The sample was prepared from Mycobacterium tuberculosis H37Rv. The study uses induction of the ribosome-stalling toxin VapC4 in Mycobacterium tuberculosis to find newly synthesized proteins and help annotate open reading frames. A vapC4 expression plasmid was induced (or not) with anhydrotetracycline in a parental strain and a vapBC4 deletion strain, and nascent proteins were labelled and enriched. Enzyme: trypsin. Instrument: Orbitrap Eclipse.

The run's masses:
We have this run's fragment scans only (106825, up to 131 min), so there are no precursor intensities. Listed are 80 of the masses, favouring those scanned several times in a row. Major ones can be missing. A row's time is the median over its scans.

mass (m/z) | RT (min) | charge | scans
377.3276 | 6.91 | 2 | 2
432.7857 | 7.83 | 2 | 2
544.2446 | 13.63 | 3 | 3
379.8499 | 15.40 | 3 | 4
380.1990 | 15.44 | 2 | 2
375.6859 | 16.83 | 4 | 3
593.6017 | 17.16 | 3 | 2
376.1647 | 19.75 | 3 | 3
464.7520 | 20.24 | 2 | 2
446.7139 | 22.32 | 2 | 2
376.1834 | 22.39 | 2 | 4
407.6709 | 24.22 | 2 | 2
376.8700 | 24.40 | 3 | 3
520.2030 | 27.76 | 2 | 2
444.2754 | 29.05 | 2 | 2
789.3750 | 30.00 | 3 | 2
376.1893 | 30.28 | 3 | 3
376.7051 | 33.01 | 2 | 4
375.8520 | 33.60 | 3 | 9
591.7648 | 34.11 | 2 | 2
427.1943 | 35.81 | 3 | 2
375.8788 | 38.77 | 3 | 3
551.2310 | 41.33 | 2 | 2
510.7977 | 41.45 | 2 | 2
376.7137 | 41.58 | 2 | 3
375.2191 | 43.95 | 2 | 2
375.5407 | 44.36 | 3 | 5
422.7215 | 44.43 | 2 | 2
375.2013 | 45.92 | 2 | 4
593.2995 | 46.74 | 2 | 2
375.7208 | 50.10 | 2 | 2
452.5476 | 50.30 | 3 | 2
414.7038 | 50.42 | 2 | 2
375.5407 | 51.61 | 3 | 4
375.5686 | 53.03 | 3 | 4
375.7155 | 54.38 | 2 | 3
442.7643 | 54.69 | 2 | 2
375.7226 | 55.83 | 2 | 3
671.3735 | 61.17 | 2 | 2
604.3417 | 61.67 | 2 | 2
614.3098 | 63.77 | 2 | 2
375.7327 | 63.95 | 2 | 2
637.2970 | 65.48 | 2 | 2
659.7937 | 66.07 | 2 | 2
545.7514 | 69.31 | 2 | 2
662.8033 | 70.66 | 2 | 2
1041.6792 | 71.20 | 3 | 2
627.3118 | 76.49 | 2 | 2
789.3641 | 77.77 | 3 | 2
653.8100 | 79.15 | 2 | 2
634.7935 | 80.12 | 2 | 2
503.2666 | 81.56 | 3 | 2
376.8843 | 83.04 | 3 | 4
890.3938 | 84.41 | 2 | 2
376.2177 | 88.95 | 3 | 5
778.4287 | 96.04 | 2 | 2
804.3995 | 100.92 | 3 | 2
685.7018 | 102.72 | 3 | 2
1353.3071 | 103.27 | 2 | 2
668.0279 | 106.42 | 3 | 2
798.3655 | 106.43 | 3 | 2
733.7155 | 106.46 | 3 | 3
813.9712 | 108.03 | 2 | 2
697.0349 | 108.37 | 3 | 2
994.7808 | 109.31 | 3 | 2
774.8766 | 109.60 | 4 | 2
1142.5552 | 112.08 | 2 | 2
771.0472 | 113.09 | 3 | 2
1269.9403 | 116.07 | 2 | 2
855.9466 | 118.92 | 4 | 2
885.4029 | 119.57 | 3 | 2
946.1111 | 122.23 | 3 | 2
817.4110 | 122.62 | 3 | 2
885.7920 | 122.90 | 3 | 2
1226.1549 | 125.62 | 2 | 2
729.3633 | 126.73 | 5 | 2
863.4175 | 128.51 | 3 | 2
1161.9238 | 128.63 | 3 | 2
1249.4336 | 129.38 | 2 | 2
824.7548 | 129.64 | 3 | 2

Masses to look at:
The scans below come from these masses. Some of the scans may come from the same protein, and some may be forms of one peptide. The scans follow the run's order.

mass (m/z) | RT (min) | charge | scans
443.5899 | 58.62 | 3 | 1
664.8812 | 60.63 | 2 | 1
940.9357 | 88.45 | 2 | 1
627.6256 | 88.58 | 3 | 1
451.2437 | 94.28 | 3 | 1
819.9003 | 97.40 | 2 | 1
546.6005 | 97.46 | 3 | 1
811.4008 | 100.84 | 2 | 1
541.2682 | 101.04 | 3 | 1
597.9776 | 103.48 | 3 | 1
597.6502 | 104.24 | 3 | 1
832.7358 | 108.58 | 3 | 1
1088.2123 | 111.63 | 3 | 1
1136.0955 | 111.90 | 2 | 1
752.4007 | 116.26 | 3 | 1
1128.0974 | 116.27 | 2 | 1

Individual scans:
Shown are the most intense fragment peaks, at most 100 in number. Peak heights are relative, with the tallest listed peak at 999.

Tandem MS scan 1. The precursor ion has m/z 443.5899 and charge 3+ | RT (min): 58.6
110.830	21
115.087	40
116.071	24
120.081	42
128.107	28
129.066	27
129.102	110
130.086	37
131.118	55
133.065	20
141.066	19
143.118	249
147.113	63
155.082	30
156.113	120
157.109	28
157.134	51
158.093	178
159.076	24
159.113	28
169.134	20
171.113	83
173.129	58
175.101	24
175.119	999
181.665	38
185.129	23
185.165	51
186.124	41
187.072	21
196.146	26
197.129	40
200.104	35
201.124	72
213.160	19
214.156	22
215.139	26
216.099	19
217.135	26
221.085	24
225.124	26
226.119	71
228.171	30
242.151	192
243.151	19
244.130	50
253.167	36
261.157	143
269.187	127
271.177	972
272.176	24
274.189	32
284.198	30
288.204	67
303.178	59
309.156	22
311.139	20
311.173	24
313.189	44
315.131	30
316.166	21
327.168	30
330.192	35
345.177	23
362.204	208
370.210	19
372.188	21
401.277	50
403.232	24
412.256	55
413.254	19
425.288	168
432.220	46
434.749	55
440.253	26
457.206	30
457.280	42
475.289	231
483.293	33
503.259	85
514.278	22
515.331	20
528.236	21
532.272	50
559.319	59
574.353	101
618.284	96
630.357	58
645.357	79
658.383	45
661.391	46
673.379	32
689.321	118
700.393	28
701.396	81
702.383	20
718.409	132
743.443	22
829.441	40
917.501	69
Interpretation: AVLQAQGSVLTNK
ID confidence: 99%
Matched peaks: y1-H2O 129.10, y1-NH3 130.09, a2 143.12, y1 147.11, b2 171.11, y2-NH3 244.13, y2 261.16, b3 284.20, int(LQA) 313.19, y3-NH3 345.18, y3 362.20, int(QGSV) 372.19, b4 412.26, y4-H2O 457.28, y4 475.29, b5 483.29, y10-H2O++ 514.28, y5 574.35, y6 661.39, y7-H2O 700.39, y7 718.41, y8-NH3 829.44, y9 917.50
Likely co-fragmented peptide: NVQDAIADAEQR, 3+, precursor 443.89. Ions: y1 175.12, y2 303.18, y3 432.22, b4 457.21, y4 503.26, y5 618.28, y6 689.32

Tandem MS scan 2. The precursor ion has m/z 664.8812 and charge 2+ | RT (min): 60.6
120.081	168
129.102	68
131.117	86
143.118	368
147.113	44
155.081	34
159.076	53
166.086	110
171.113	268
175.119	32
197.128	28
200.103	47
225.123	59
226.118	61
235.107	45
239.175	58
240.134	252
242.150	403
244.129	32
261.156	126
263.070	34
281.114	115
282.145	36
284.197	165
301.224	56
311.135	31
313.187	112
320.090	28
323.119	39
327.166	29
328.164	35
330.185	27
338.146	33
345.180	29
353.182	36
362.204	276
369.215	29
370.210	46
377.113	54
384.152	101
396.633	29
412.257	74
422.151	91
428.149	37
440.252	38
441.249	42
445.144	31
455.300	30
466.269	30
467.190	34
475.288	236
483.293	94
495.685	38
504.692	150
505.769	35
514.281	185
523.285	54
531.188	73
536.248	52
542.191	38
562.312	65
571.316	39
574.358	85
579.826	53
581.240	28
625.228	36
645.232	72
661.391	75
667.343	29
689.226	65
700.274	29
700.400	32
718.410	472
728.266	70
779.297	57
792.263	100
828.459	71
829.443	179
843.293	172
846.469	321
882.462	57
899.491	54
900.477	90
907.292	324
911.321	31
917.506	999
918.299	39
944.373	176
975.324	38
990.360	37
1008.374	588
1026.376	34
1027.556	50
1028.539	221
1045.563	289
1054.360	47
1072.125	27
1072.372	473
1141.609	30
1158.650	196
Same neutral mass as scan 1, in a different charge state, but 2 min later. Shared peaks include scan 1's y1, y2, y3, y4, y5, y6, y7 and y9.
Interpretation: AVLQAQGSVLTNK
ID confidence: 99%
Matched peaks: y1-H2O 129.10, a2 143.12, y1 147.11, b2 171.11, int(QA) 200.10, int(LQ) 242.15, y2-NH3 244.13, y2 261.16, b3 284.20, int(LQA) 313.19, int(QAQ) 328.16, y3-NH3 345.18, y3 362.20, b4 412.26, int(LQAQ) 441.25, a5 455.30, b5-NH3 466.27, y4 475.29, b5 483.29, y10-H2O++ 514.28, y10++ 523.29, y11-NH3++ 571.32, y5 574.36, y11++ 579.83, y6 661.39, y7-H2O 700.40, y7 718.41, y8-H2O 828.46, y8-NH3 829.44, y8 846.47, y9-H2O 899.49, y9-NH3 900.48, y9 917.51, y10-H2O 1027.56, y10-NH3 1028.54, y10 1045.56, y11 1158.65

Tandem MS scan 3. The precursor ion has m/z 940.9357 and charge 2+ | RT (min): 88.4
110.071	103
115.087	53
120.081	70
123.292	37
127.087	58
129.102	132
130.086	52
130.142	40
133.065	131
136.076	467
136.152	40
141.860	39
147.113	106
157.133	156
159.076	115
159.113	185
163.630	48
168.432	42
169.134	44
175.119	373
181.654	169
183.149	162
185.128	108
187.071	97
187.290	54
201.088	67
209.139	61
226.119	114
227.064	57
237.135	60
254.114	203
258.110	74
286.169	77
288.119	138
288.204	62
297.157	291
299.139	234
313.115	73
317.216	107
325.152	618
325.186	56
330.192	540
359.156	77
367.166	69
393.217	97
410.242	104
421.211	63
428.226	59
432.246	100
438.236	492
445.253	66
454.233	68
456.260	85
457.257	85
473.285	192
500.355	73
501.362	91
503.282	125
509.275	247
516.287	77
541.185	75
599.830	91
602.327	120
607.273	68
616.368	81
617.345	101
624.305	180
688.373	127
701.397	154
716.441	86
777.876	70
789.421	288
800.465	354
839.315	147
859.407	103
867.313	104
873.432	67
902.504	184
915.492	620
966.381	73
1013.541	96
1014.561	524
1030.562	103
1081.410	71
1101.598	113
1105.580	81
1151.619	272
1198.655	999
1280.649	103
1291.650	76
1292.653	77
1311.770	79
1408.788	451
Interpretation: YYGGC[Carbamidomethyl]EHVDVVENLAR
ID confidence: 99%
Matched peaks: imm(H) 110.07, imm(Y) 136.08, y1 175.12, a2 299.14, y4-NH3 456.26, y4 473.29, y5 602.33, y6 701.40, y14++ 777.88, y7 800.47, a7 839.32, y15++ 859.41, b7 867.31, y8 915.49, b8 966.38, y9 1014.56, b9 1081.41, y10 1151.62
Likely co-fragmented peptide: ALTGEPLPAQLTATAAAQR, 2+, precursor 940.51. Ions: b2 185.13, y4 445.25, y5 516.29, y7 688.37, y8 789.42, y9 902.50, y10 1030.56, y11 1101.60, y12 1198.66, y14 1408.79

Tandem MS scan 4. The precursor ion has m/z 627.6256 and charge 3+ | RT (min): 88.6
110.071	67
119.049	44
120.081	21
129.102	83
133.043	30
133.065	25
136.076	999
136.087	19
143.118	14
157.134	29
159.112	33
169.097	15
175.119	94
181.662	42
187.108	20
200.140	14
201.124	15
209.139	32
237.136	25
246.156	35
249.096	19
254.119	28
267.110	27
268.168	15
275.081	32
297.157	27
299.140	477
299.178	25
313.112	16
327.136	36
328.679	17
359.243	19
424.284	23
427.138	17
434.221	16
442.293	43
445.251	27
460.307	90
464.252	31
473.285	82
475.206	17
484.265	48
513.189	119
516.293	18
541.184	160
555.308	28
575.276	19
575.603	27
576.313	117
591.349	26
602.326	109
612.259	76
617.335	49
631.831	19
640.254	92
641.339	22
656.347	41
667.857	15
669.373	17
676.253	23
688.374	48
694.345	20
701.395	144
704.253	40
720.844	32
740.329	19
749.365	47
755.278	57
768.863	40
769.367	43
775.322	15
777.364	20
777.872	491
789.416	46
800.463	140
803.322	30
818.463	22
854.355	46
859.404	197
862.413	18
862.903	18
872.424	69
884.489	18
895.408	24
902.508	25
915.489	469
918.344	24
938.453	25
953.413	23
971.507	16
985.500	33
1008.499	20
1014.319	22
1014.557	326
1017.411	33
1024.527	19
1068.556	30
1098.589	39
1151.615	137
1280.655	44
The same neutral mass as scan 3, at another charge and at about the same time. The peaks in common include that scan's y5, y6, y7, y8, y9, y10, y14++ and y15++.
Interpretation: YYGGC[Carbamidomethyl]EHVDVVENLAR
ID confidence: 99%
Matched peaks: imm(H) 110.07, imm(C(cam)) 133.04, imm(Y) 136.08, y1 175.12, int(HV-CO) 209.14, int(HV) 237.14, y2 246.16, int(EH) 267.11, int(GGC[Carbamidomethyl]) 275.08, a2 299.14, b2 327.14, y3 359.24, int(C[Carbamidomethyl]EH) 427.14, y4 473.29, y10++ 576.31, y5 602.33, y11-H2O++ 631.83, y6 701.40, y12++ 720.84, y13++ 749.37, y14-H2O++ 768.86, y14-NH3++ 769.37, y14++ 777.87, y7 800.46, y15++ 859.40, y8 915.49, y9 1014.56, y10 1151.62, y11 1280.66
Likely co-fragmented peptide: GVNC[Carbamidomethyl]DHVLISETAHTAR, 3+, precursor 627.31. Ions: y4 484.27, y6 656.35, y8 872.42, b8 895.41, b9 1008.50, y10 1098.59

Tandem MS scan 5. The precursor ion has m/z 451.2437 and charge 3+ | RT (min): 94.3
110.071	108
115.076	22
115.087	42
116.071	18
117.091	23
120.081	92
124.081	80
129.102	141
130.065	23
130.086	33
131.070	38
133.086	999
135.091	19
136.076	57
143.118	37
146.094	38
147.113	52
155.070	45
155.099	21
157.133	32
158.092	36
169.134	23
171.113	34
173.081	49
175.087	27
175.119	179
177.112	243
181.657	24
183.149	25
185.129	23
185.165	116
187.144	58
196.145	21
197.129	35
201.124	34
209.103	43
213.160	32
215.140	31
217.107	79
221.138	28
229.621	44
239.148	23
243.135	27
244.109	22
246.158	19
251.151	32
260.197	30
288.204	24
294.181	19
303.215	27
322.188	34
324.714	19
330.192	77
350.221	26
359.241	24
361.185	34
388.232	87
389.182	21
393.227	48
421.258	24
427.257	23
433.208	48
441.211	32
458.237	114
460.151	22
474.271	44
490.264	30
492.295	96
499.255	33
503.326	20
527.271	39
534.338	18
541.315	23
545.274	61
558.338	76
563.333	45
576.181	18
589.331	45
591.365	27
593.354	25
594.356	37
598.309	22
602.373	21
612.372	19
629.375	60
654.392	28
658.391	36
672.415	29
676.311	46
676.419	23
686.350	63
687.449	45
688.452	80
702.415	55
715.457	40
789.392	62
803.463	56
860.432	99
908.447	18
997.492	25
Interpretation: AAVLHALMSPGER
ID confidence: 99%
Matched peaks: imm(H) 110.07, a2 115.09, y1-NH3 158.09, y1 175.12, y4++ 229.62, int(LHA) 322.19, int(VLH) 350.22, y3 361.19, int(AVLH) 421.26, y4-NH3 441.21, y4 458.24, b5 492.30, y9++ 499.26, y5 545.27, b6 563.33, y6 676.31, b7 676.42, y7 789.39, y8 860.43, y9 997.49

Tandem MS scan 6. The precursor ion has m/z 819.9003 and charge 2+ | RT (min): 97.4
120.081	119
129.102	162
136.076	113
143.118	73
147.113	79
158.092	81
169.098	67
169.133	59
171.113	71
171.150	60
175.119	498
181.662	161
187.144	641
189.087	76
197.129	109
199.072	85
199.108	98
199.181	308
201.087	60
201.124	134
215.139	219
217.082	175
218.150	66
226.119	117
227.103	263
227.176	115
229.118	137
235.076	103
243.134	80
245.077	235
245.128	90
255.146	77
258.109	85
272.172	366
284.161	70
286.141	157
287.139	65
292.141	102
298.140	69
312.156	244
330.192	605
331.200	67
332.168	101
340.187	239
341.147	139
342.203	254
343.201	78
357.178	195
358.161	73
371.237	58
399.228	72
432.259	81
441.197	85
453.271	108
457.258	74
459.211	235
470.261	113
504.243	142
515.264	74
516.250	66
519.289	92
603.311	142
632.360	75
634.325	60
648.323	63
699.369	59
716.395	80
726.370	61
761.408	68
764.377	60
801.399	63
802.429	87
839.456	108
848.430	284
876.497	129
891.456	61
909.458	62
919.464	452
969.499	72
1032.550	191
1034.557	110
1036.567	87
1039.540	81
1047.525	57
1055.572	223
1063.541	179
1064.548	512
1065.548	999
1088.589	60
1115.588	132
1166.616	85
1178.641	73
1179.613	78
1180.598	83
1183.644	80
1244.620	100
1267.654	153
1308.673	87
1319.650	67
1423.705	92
Interpretation: DTLEM[Oxidation]IASENFVPR picked at isotope +1
ID confidence: 99%
Matched peaks: imm(F) 120.08, y1-NH3 158.09, y1 175.12, a2 189.09, b2-H2O 199.07, b2 217.08, y2-NH3 255.15, y2 272.17, b3-H2O 312.16, y3 371.24, b4-H2O 441.20, b4 459.21, y5 632.36, b7-CH4SO 726.37, y6 761.41, y7 848.43, y8 919.46, y9 1032.55, y10-CH4SO 1115.59

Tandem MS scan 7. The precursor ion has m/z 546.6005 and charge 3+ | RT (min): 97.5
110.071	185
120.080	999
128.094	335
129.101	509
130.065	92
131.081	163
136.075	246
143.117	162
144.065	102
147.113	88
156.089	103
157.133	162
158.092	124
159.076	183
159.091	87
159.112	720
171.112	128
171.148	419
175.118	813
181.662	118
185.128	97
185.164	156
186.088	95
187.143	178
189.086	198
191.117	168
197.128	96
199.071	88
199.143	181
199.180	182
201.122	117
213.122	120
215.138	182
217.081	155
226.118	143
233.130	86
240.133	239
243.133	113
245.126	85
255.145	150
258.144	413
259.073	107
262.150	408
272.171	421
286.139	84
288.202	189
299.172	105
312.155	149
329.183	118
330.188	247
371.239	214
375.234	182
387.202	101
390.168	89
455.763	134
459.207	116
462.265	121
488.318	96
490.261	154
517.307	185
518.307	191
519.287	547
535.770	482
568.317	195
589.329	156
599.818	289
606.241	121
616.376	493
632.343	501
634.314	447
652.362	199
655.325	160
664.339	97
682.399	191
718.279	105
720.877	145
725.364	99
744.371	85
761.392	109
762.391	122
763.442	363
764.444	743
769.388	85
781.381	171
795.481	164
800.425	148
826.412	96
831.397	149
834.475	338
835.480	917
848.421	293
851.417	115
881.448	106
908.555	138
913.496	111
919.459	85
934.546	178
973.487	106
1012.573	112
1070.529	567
Interpretation: DTLEM[Oxidation]IASENFVPR
ID confidence: 99%
Matched peaks: imm(F) 120.08, y1-NH3 158.09, y1 175.12, a2 189.09, b2-H2O 199.07, b2 217.08, y2-NH3 255.15, y2 272.17, b3-H2O 312.16, y3 371.24, int(LEM[Oxidation]) 390.17, b4 459.21, y4 518.31, b5 606.24, y5 632.34, b6-CH4SO 655.33, y6-NH3 744.37, y6 761.39, y7-NH3 831.40, y7 848.42, y8 919.46

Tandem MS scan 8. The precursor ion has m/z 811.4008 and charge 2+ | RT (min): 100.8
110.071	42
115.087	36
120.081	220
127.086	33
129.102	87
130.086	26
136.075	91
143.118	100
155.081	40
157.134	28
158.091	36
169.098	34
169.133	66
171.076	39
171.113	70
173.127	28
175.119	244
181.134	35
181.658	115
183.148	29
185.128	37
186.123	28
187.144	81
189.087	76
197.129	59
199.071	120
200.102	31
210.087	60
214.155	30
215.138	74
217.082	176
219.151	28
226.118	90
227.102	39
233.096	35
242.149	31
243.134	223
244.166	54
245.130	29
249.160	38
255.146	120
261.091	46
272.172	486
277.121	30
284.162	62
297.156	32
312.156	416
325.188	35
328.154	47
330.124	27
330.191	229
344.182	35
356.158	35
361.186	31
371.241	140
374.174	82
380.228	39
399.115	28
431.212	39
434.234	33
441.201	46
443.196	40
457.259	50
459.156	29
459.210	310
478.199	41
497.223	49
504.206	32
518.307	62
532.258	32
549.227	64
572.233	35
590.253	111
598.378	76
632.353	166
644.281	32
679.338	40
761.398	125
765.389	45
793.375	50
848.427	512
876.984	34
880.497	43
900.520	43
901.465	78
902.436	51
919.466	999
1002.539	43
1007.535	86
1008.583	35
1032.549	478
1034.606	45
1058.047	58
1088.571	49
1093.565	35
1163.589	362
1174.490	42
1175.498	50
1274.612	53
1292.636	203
Compared with scan 7, this peptide measures about 15.99 Da lighter. Recurring here: scan 7's y1, y2, y3, y4, y5, y6, y7 and y8. Shifted by that mass: scan 7's b5 to 590.25.
Interpretation: DTLEMIASENFVPR
ID confidence: 99%
Matched peaks: imm(F) 120.08, int(IA-CO) 157.13, y1-NH3 158.09, int(VP-CO) 169.13, y1 175.12, int(IA) 185.13, int(TL-CO) 187.14, a2 189.09, int(VP) 197.13, b2-H2O 199.07, int(TL) 215.14, b2 217.08, int(EM-CO) 233.10, int(LE) 243.13, int(MI) 245.13, y2-NH3 255.15, int(EM) 261.09, y2 272.17, b3-H2O 312.16, int(TLE) 344.18, int(NFV) 361.19, y3 371.24, int(LEM) 374.17, a4 431.21, b4-H2O 441.20, b4 459.21, y4 518.31, b5-H2O 572.23, b5 590.25, y5 632.35, y6 761.40, y7 848.43, y8-NH3 902.44, y8 919.47, y9 1032.55, y10 1163.59, y11-H2O 1274.61, y11 1292.64

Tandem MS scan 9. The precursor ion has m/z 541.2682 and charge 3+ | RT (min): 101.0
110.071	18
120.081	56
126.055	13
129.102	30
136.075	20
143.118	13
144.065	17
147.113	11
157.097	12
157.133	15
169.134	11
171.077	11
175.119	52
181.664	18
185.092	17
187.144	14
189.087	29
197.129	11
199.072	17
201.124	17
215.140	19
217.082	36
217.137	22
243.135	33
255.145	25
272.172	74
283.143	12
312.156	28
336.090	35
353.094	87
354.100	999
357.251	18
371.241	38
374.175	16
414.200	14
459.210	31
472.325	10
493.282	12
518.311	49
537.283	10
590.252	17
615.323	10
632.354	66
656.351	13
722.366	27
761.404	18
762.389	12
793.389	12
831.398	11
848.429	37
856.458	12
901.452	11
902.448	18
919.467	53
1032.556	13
Same neutral mass as scan 8, at another charge and at about the same time. The peaks in common include scan 8's y2, y3, y4, y5, y6, y7, y8 and y9.
Interpretation: DTLEMIASENFVPR
ID confidence: 99%
Matched peaks: imm(F) 120.08, y1 175.12, a2 189.09, b2-H2O 199.07, b2 217.08, y2-NH3 255.15, y2 272.17, b3-H2O 312.16, y3 371.24, int(LEM) 374.18, b4 459.21, y4 518.31, b5 590.25, y5-NH3 615.32, y5 632.35, y6 761.40, y7-NH3 831.40, y7 848.43, y8-H2O 901.45, y8-NH3 902.45, y8 919.47, y9 1032.56

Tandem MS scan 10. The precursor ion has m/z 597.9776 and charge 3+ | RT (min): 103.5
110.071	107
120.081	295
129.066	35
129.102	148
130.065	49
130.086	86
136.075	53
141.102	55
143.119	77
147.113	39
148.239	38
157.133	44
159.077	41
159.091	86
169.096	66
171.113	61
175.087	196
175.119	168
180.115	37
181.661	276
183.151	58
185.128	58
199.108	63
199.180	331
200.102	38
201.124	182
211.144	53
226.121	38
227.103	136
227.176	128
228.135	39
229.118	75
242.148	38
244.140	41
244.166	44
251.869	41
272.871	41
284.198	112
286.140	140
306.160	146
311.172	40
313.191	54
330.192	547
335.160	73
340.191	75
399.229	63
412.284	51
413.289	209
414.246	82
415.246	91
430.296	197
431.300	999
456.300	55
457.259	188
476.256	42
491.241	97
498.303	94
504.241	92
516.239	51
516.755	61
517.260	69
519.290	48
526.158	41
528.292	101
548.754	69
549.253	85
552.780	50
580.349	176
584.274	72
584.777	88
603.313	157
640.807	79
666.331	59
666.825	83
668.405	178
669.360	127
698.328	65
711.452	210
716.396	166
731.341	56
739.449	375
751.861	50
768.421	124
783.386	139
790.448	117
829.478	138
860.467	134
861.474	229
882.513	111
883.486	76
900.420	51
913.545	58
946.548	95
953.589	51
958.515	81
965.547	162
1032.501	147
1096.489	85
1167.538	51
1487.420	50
Interpretation: LLGLDLAN[Deamidated]GGHLTHGM[Oxidation]R
ID confidence: 85%
Matched peaks: imm(H) 110.07, y1 175.12, a2 199.18, b2 227.18, b3 284.20, y9++ 491.24, y4 516.24, y10-CH4SO++ 516.76, y10-CH4SO++ 13C 517.26, y10++ 548.75, y10++ 13C 549.25, y11++ 584.27, y11++ 13C 584.78, y12++ 640.81, y13-CH4SO++ 666.33, y13++ 698.33, y15++ 783.39, y10-CH4SO 1032.50, y10 1096.49, y11 1167.54

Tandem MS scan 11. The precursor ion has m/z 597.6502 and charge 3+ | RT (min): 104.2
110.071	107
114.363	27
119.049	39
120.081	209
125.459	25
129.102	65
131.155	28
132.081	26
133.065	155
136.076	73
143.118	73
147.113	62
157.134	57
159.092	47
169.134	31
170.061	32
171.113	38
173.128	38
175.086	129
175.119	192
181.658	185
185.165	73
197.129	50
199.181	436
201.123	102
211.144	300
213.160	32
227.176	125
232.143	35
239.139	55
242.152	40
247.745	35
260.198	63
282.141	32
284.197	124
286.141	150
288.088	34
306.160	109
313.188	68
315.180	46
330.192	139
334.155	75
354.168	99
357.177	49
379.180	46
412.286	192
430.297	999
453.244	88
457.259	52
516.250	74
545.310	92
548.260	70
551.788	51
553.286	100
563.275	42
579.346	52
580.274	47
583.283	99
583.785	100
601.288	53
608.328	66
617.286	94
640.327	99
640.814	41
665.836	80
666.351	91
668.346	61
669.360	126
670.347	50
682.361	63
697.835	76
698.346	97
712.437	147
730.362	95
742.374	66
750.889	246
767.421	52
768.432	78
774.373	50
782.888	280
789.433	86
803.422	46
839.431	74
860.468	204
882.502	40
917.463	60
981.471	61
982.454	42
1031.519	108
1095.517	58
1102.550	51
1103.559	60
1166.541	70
Compared with scan 10, the neutral mass is about 0.98 Da lighter. Shared peaks include that scan's b2, b3 and y1. Moved by the same mass, divided by the ion's charge: that scan's y10 to 1095.52, y10++ to 548.26, y11 to 1166.54, y11++ to 583.79, y12++ to 640.33.
Interpretation: LLGLDLANGGHLTHGM[Oxidation]R
ID confidence: 99%
Matched peaks: imm(H) 110.07, y1 175.12, a2 199.18, b2 227.18, b3 284.20, int(GLD) 286.14, y3-CH4SO 315.18, y6-NH3++ 357.18, y3 379.18, y10++ 548.26, y5-CH4SO 553.29, y11++ 583.79, y5 617.29, y12++ 640.33, y13-CH4SO++ 665.84, y13++ 697.84, y6 730.36, y15-CH4SO++ 750.89, y15-NH3++ 774.37, y15++ 782.89, y16++ 839.43, y9 981.47, y10-CH4SO 1031.52, y10 1095.52, y11-CH4SO 1102.55, y11-CH4SO 13C 1103.56, y11 1166.54

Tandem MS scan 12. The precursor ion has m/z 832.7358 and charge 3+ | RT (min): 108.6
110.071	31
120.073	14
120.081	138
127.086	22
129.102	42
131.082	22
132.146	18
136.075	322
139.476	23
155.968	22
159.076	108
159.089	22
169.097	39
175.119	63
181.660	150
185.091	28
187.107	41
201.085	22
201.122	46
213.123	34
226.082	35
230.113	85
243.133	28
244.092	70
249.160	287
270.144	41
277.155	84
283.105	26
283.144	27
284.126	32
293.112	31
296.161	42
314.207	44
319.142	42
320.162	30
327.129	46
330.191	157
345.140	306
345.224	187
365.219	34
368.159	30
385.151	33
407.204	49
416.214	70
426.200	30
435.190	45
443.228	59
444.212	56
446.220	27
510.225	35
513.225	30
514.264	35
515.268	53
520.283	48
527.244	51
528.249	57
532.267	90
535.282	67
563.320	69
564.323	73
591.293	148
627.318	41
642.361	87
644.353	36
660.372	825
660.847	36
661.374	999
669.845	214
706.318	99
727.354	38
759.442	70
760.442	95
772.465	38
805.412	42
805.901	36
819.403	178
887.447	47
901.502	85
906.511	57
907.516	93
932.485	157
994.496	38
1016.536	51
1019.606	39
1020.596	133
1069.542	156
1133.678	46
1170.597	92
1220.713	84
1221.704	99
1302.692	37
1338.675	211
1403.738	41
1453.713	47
Interpretation: LYENGFYGVDPATHLIDMDAVR
ID confidence: 99%
Matched peaks: imm(H) 110.07, imm(F) 120.08, imm(Y) 136.08, y1 175.12, a2 249.16, int(PAT) 270.14, b2 277.16, int(DPA) 284.13, int(NGF) 319.14, int(YGV) 320.16, y3 345.22, int(GFY) 368.16, int(PATH) 407.20, int(YGVD) 435.19, y4-NH3 443.23, y9++ 535.28, y5 591.29, y12-H2O++ 660.85, y12++ 669.85, y6 706.32, y13++ 727.35, y15++ 805.41, y7 819.40, y8 932.49, y9 1069.54, y10 1170.60, y12 1338.68, y13 1453.71
Likely co-fragmented peptide: TGADVSIIFVPPTFAK, 2+, precursor 831.96. Ions: b2 159.08, b3 230.11, b4 345.14, y3 365.22, b5 444.21, y5 563.32, y6 660.37, y7 759.44, y8 906.51

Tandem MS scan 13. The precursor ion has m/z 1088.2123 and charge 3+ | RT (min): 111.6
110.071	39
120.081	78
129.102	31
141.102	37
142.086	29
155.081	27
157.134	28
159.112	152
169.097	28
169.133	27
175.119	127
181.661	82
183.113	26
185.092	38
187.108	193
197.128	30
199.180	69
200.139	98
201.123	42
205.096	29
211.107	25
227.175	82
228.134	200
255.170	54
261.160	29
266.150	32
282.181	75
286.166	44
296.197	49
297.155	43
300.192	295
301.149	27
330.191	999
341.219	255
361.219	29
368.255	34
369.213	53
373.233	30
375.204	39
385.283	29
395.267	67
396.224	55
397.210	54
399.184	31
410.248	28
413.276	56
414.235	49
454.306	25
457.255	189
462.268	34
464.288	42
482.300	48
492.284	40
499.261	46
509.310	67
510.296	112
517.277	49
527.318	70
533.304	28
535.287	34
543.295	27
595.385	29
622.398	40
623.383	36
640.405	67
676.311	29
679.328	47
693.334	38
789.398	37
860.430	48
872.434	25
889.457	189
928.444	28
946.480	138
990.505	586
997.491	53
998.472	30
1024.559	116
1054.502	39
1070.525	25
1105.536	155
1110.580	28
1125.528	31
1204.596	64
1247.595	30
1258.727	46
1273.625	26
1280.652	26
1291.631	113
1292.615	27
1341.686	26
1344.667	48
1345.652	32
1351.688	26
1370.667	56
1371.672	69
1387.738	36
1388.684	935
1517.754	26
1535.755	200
Interpretation: ALFGAEFANVQPHSGAQANAAVLHALMSPGER picked at isotope +1
ID confidence: 50%
Matched peaks: imm(H) 110.07, imm(F) 120.08, a2 157.13, y1 175.12, y6 676.31, y7 789.40, y8 860.43, y9 997.49, y10 1110.58, b31-NH3++ 1535.76

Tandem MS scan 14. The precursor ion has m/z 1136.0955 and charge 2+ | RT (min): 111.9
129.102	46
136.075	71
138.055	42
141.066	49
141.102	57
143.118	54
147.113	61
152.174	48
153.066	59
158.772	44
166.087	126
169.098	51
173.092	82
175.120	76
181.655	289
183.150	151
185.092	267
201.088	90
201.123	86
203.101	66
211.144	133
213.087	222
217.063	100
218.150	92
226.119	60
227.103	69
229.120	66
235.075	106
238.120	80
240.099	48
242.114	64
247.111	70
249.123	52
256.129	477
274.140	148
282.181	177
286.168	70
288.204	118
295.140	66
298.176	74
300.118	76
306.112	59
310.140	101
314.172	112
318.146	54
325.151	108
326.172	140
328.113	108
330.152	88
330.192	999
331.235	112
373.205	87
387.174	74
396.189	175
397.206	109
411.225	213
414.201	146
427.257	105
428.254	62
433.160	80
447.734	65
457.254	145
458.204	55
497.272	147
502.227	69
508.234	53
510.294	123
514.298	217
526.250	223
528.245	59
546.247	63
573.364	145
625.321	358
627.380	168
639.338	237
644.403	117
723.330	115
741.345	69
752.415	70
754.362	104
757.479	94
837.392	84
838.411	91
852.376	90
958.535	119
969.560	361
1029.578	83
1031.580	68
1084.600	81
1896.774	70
Interpretation: TTAVM[Oxidation]SAPLAEVDPDIAELLAK
ID confidence: 99%
Matched peaks: y1-H2O 129.10, y1 147.11, b2-H2O 185.09, y2-NH3 201.12, b2 203.10, y2 218.15, b3-H2O 256.13, b3 274.14, int(APL) 282.18, int(M[Oxidation]SA) 306.11, int(LAE) 314.17, int(AVM[Oxidation]) 318.15, int(PDI) 326.17, int(DPD) 328.11, y3 331.24, b4 373.21, int(PDIA) 397.21, int(PLAE) 411.23, int(IAEL) 427.26, b5-H2O 502.23, int(PLAEV) 510.29, int(PDIAE) 526.25, y5 573.36, int(PLAEVD) 625.32, y6-NH3 627.38, int(PDIAEL) 639.34, y6 644.40, y7 757.48, y9 969.56, y10 1084.60

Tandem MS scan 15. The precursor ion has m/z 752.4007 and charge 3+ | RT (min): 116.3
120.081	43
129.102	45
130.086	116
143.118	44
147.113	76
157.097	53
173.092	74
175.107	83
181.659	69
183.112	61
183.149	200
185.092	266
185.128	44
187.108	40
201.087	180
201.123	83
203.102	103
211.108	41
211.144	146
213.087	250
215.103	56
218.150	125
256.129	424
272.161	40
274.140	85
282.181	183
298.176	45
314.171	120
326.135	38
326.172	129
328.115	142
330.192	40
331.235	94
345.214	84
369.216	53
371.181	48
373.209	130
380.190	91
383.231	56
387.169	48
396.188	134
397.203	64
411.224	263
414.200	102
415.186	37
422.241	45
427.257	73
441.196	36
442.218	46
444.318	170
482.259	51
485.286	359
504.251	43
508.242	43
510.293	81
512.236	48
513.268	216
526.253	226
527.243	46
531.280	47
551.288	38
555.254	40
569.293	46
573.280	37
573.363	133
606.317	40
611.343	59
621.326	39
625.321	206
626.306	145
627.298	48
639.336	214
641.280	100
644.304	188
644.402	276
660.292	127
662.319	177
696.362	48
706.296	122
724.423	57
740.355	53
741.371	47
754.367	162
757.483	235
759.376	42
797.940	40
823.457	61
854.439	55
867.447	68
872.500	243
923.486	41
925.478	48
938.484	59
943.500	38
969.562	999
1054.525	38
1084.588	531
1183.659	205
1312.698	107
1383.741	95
Compared with scan 14, this peptide measures about 16.00 Da lighter. Recurring here: scan 14's y1, y2, y3, y5, y6, y7, y9 and y10.
Interpretation: TTAVMSAPLAEVDPDIAELLAK
ID confidence: 99%
Matched peaks: y1-H2O 129.10, y1-NH3 130.09, y1 147.11, int(TA) 173.09, a2 175.11, int(PL-CO) 183.15, b2-H2O 185.09, int(LA) 185.13, int(VD-CO) 187.11, int(AE) 201.09, y2-NH3 201.12, b2 203.10, int(PL) 211.14, int(DP) 213.09, int(VD) 215.10, y2 218.15, b3-H2O 256.13, int(TAV) 272.16, b3 274.14, int(APL) 282.18, int(LAE) 314.17, int(PDI) 326.17, int(DPD) 328.12, y3 331.24, a4 345.21, int(SAPL) 369.22, b4 373.21, int(MSAP) 387.17, int(PLAE) 411.22, int(AEVD) 415.19, int(IAEL) 427.26, int(EVDP) 441.20, y4 444.32, y9++ 485.29, b5 504.25, int(PLAEV) 510.29, int(PDIAE) 526.25, y5 573.36, int(PLAEVD) 625.32, int(PDIAEL) 639.34, b7-H2O 644.30, y6 644.40, b7 662.32, b8-H2O 741.37, y7 757.48, b8 759.38, b9-H2O 854.44, y8 872.50, b10-H2O 925.48, b10 943.50, y9 969.56, b11-H2O 1054.53, y10 1084.59, y11 1183.66, y12 1312.70, y13 1383.74

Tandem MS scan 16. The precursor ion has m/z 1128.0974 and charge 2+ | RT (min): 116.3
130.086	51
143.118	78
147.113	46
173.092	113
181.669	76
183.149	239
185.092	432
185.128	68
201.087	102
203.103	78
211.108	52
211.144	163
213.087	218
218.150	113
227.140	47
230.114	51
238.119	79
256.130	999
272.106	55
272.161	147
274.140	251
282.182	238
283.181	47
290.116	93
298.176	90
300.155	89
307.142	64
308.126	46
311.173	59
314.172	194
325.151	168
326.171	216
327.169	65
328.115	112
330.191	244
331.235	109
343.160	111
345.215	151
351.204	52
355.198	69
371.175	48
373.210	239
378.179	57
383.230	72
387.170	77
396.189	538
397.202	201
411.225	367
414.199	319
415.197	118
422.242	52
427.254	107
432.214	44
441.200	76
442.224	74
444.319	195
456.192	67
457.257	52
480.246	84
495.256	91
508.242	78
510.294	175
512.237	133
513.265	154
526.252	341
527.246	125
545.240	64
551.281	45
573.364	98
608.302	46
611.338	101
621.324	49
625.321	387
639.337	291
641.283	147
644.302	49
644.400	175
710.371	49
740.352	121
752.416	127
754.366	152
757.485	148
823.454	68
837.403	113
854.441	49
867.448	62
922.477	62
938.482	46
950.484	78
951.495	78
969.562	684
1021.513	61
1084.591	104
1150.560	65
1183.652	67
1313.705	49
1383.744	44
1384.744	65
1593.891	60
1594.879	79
The same neutral mass as scan 15, in a different charge state and at about the same time. The peaks in common include scan 15's y4, y5, y6, y7, y9, y10, y11 and y13.
Interpretation: TTAVMSAPLAEVDPDIAELLAK
ID confidence: 99%
Matched peaks: y1-NH3 130.09, y1 147.11, b2-H2O 185.09, b2 203.10, y2 218.15, b3-H2O 256.13, int(MSA-H2O) 272.11, int(TAV) 272.16, b3 274.14, int(APL) 282.18, int(MSA) 290.12, int(AEV) 300.16, int(LAE) 314.17, int(PDI) 326.17, int(DPD) 328.12, y3 331.24, a4 345.22, b4-H2O 355.20, b4 373.21, int(MSAP) 387.17, int(PLAE) 411.23, int(IAEL) 427.25, int(EVDP) 441.20, y4 444.32, int(PLAEV) 510.29, int(PDIAE) 526.25, y5 573.36, int(PLAEVD) 625.32, int(PDIAEL) 639.34, b7-H2O 644.30, y6 644.40, y7 757.49, b9-H2O 854.44, y9 969.56, y10 1084.59, y11 1183.65, y13 1383.74, y13 13C 1384.74, y15 1593.89

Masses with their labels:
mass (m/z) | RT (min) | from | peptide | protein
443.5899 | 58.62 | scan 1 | AVLQAQGSVLTNK | glyA1
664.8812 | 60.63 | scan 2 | AVLQAQGSVLTNK | glyA1
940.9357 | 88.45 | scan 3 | YYGGC[Carbamidomethyl]EHVDVVENLAR | glyA1
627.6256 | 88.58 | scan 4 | YYGGC[Carbamidomethyl]EHVDVVENLAR | glyA1
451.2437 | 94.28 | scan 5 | AAVLHALMSPGER | glyA1
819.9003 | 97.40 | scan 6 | DTLEM[Oxidation]IASENFVPR picked at isotope +1 | glyA1
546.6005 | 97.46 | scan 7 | DTLEM[Oxidation]IASENFVPR | glyA1
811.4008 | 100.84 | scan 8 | DTLEMIASENFVPR | glyA1
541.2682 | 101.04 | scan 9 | DTLEMIASENFVPR | glyA1
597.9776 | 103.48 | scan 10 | LLGLDLAN[Deamidated]GGHLTHGM[Oxidation]R | glyA1
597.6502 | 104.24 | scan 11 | LLGLDLANGGHLTHGM[Oxidation]R | glyA1
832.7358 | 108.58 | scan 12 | LYENGFYGVDPATHLIDMDAVR | glyA1
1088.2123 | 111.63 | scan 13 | ALFGAEFANVQPHSGAQANAAVLHALMSPGER picked at isotope +1 (uncertain) | glyA1, if the peptide is right
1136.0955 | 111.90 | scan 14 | TTAVM[Oxidation]SAPLAEVDPDIAELLAK | glyA1
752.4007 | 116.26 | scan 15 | TTAVMSAPLAEVDPDIAELLAK | glyA1
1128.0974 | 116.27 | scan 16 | TTAVMSAPLAEVDPDIAELLAK | glyA1

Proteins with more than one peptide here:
- Scans 1, 2, 3, 4, 5, 6, 7, 8, 9, 10, 11, 12, 14, 15 and 16: 7 peptides of Serine hydroxymethyltransferase 1 (glyA1, P9WGI9). These scans cover residues 9-30, 37-63, 73-88, 112-141 and 148-169 of its 438 residues. Scan 13 may belong here too.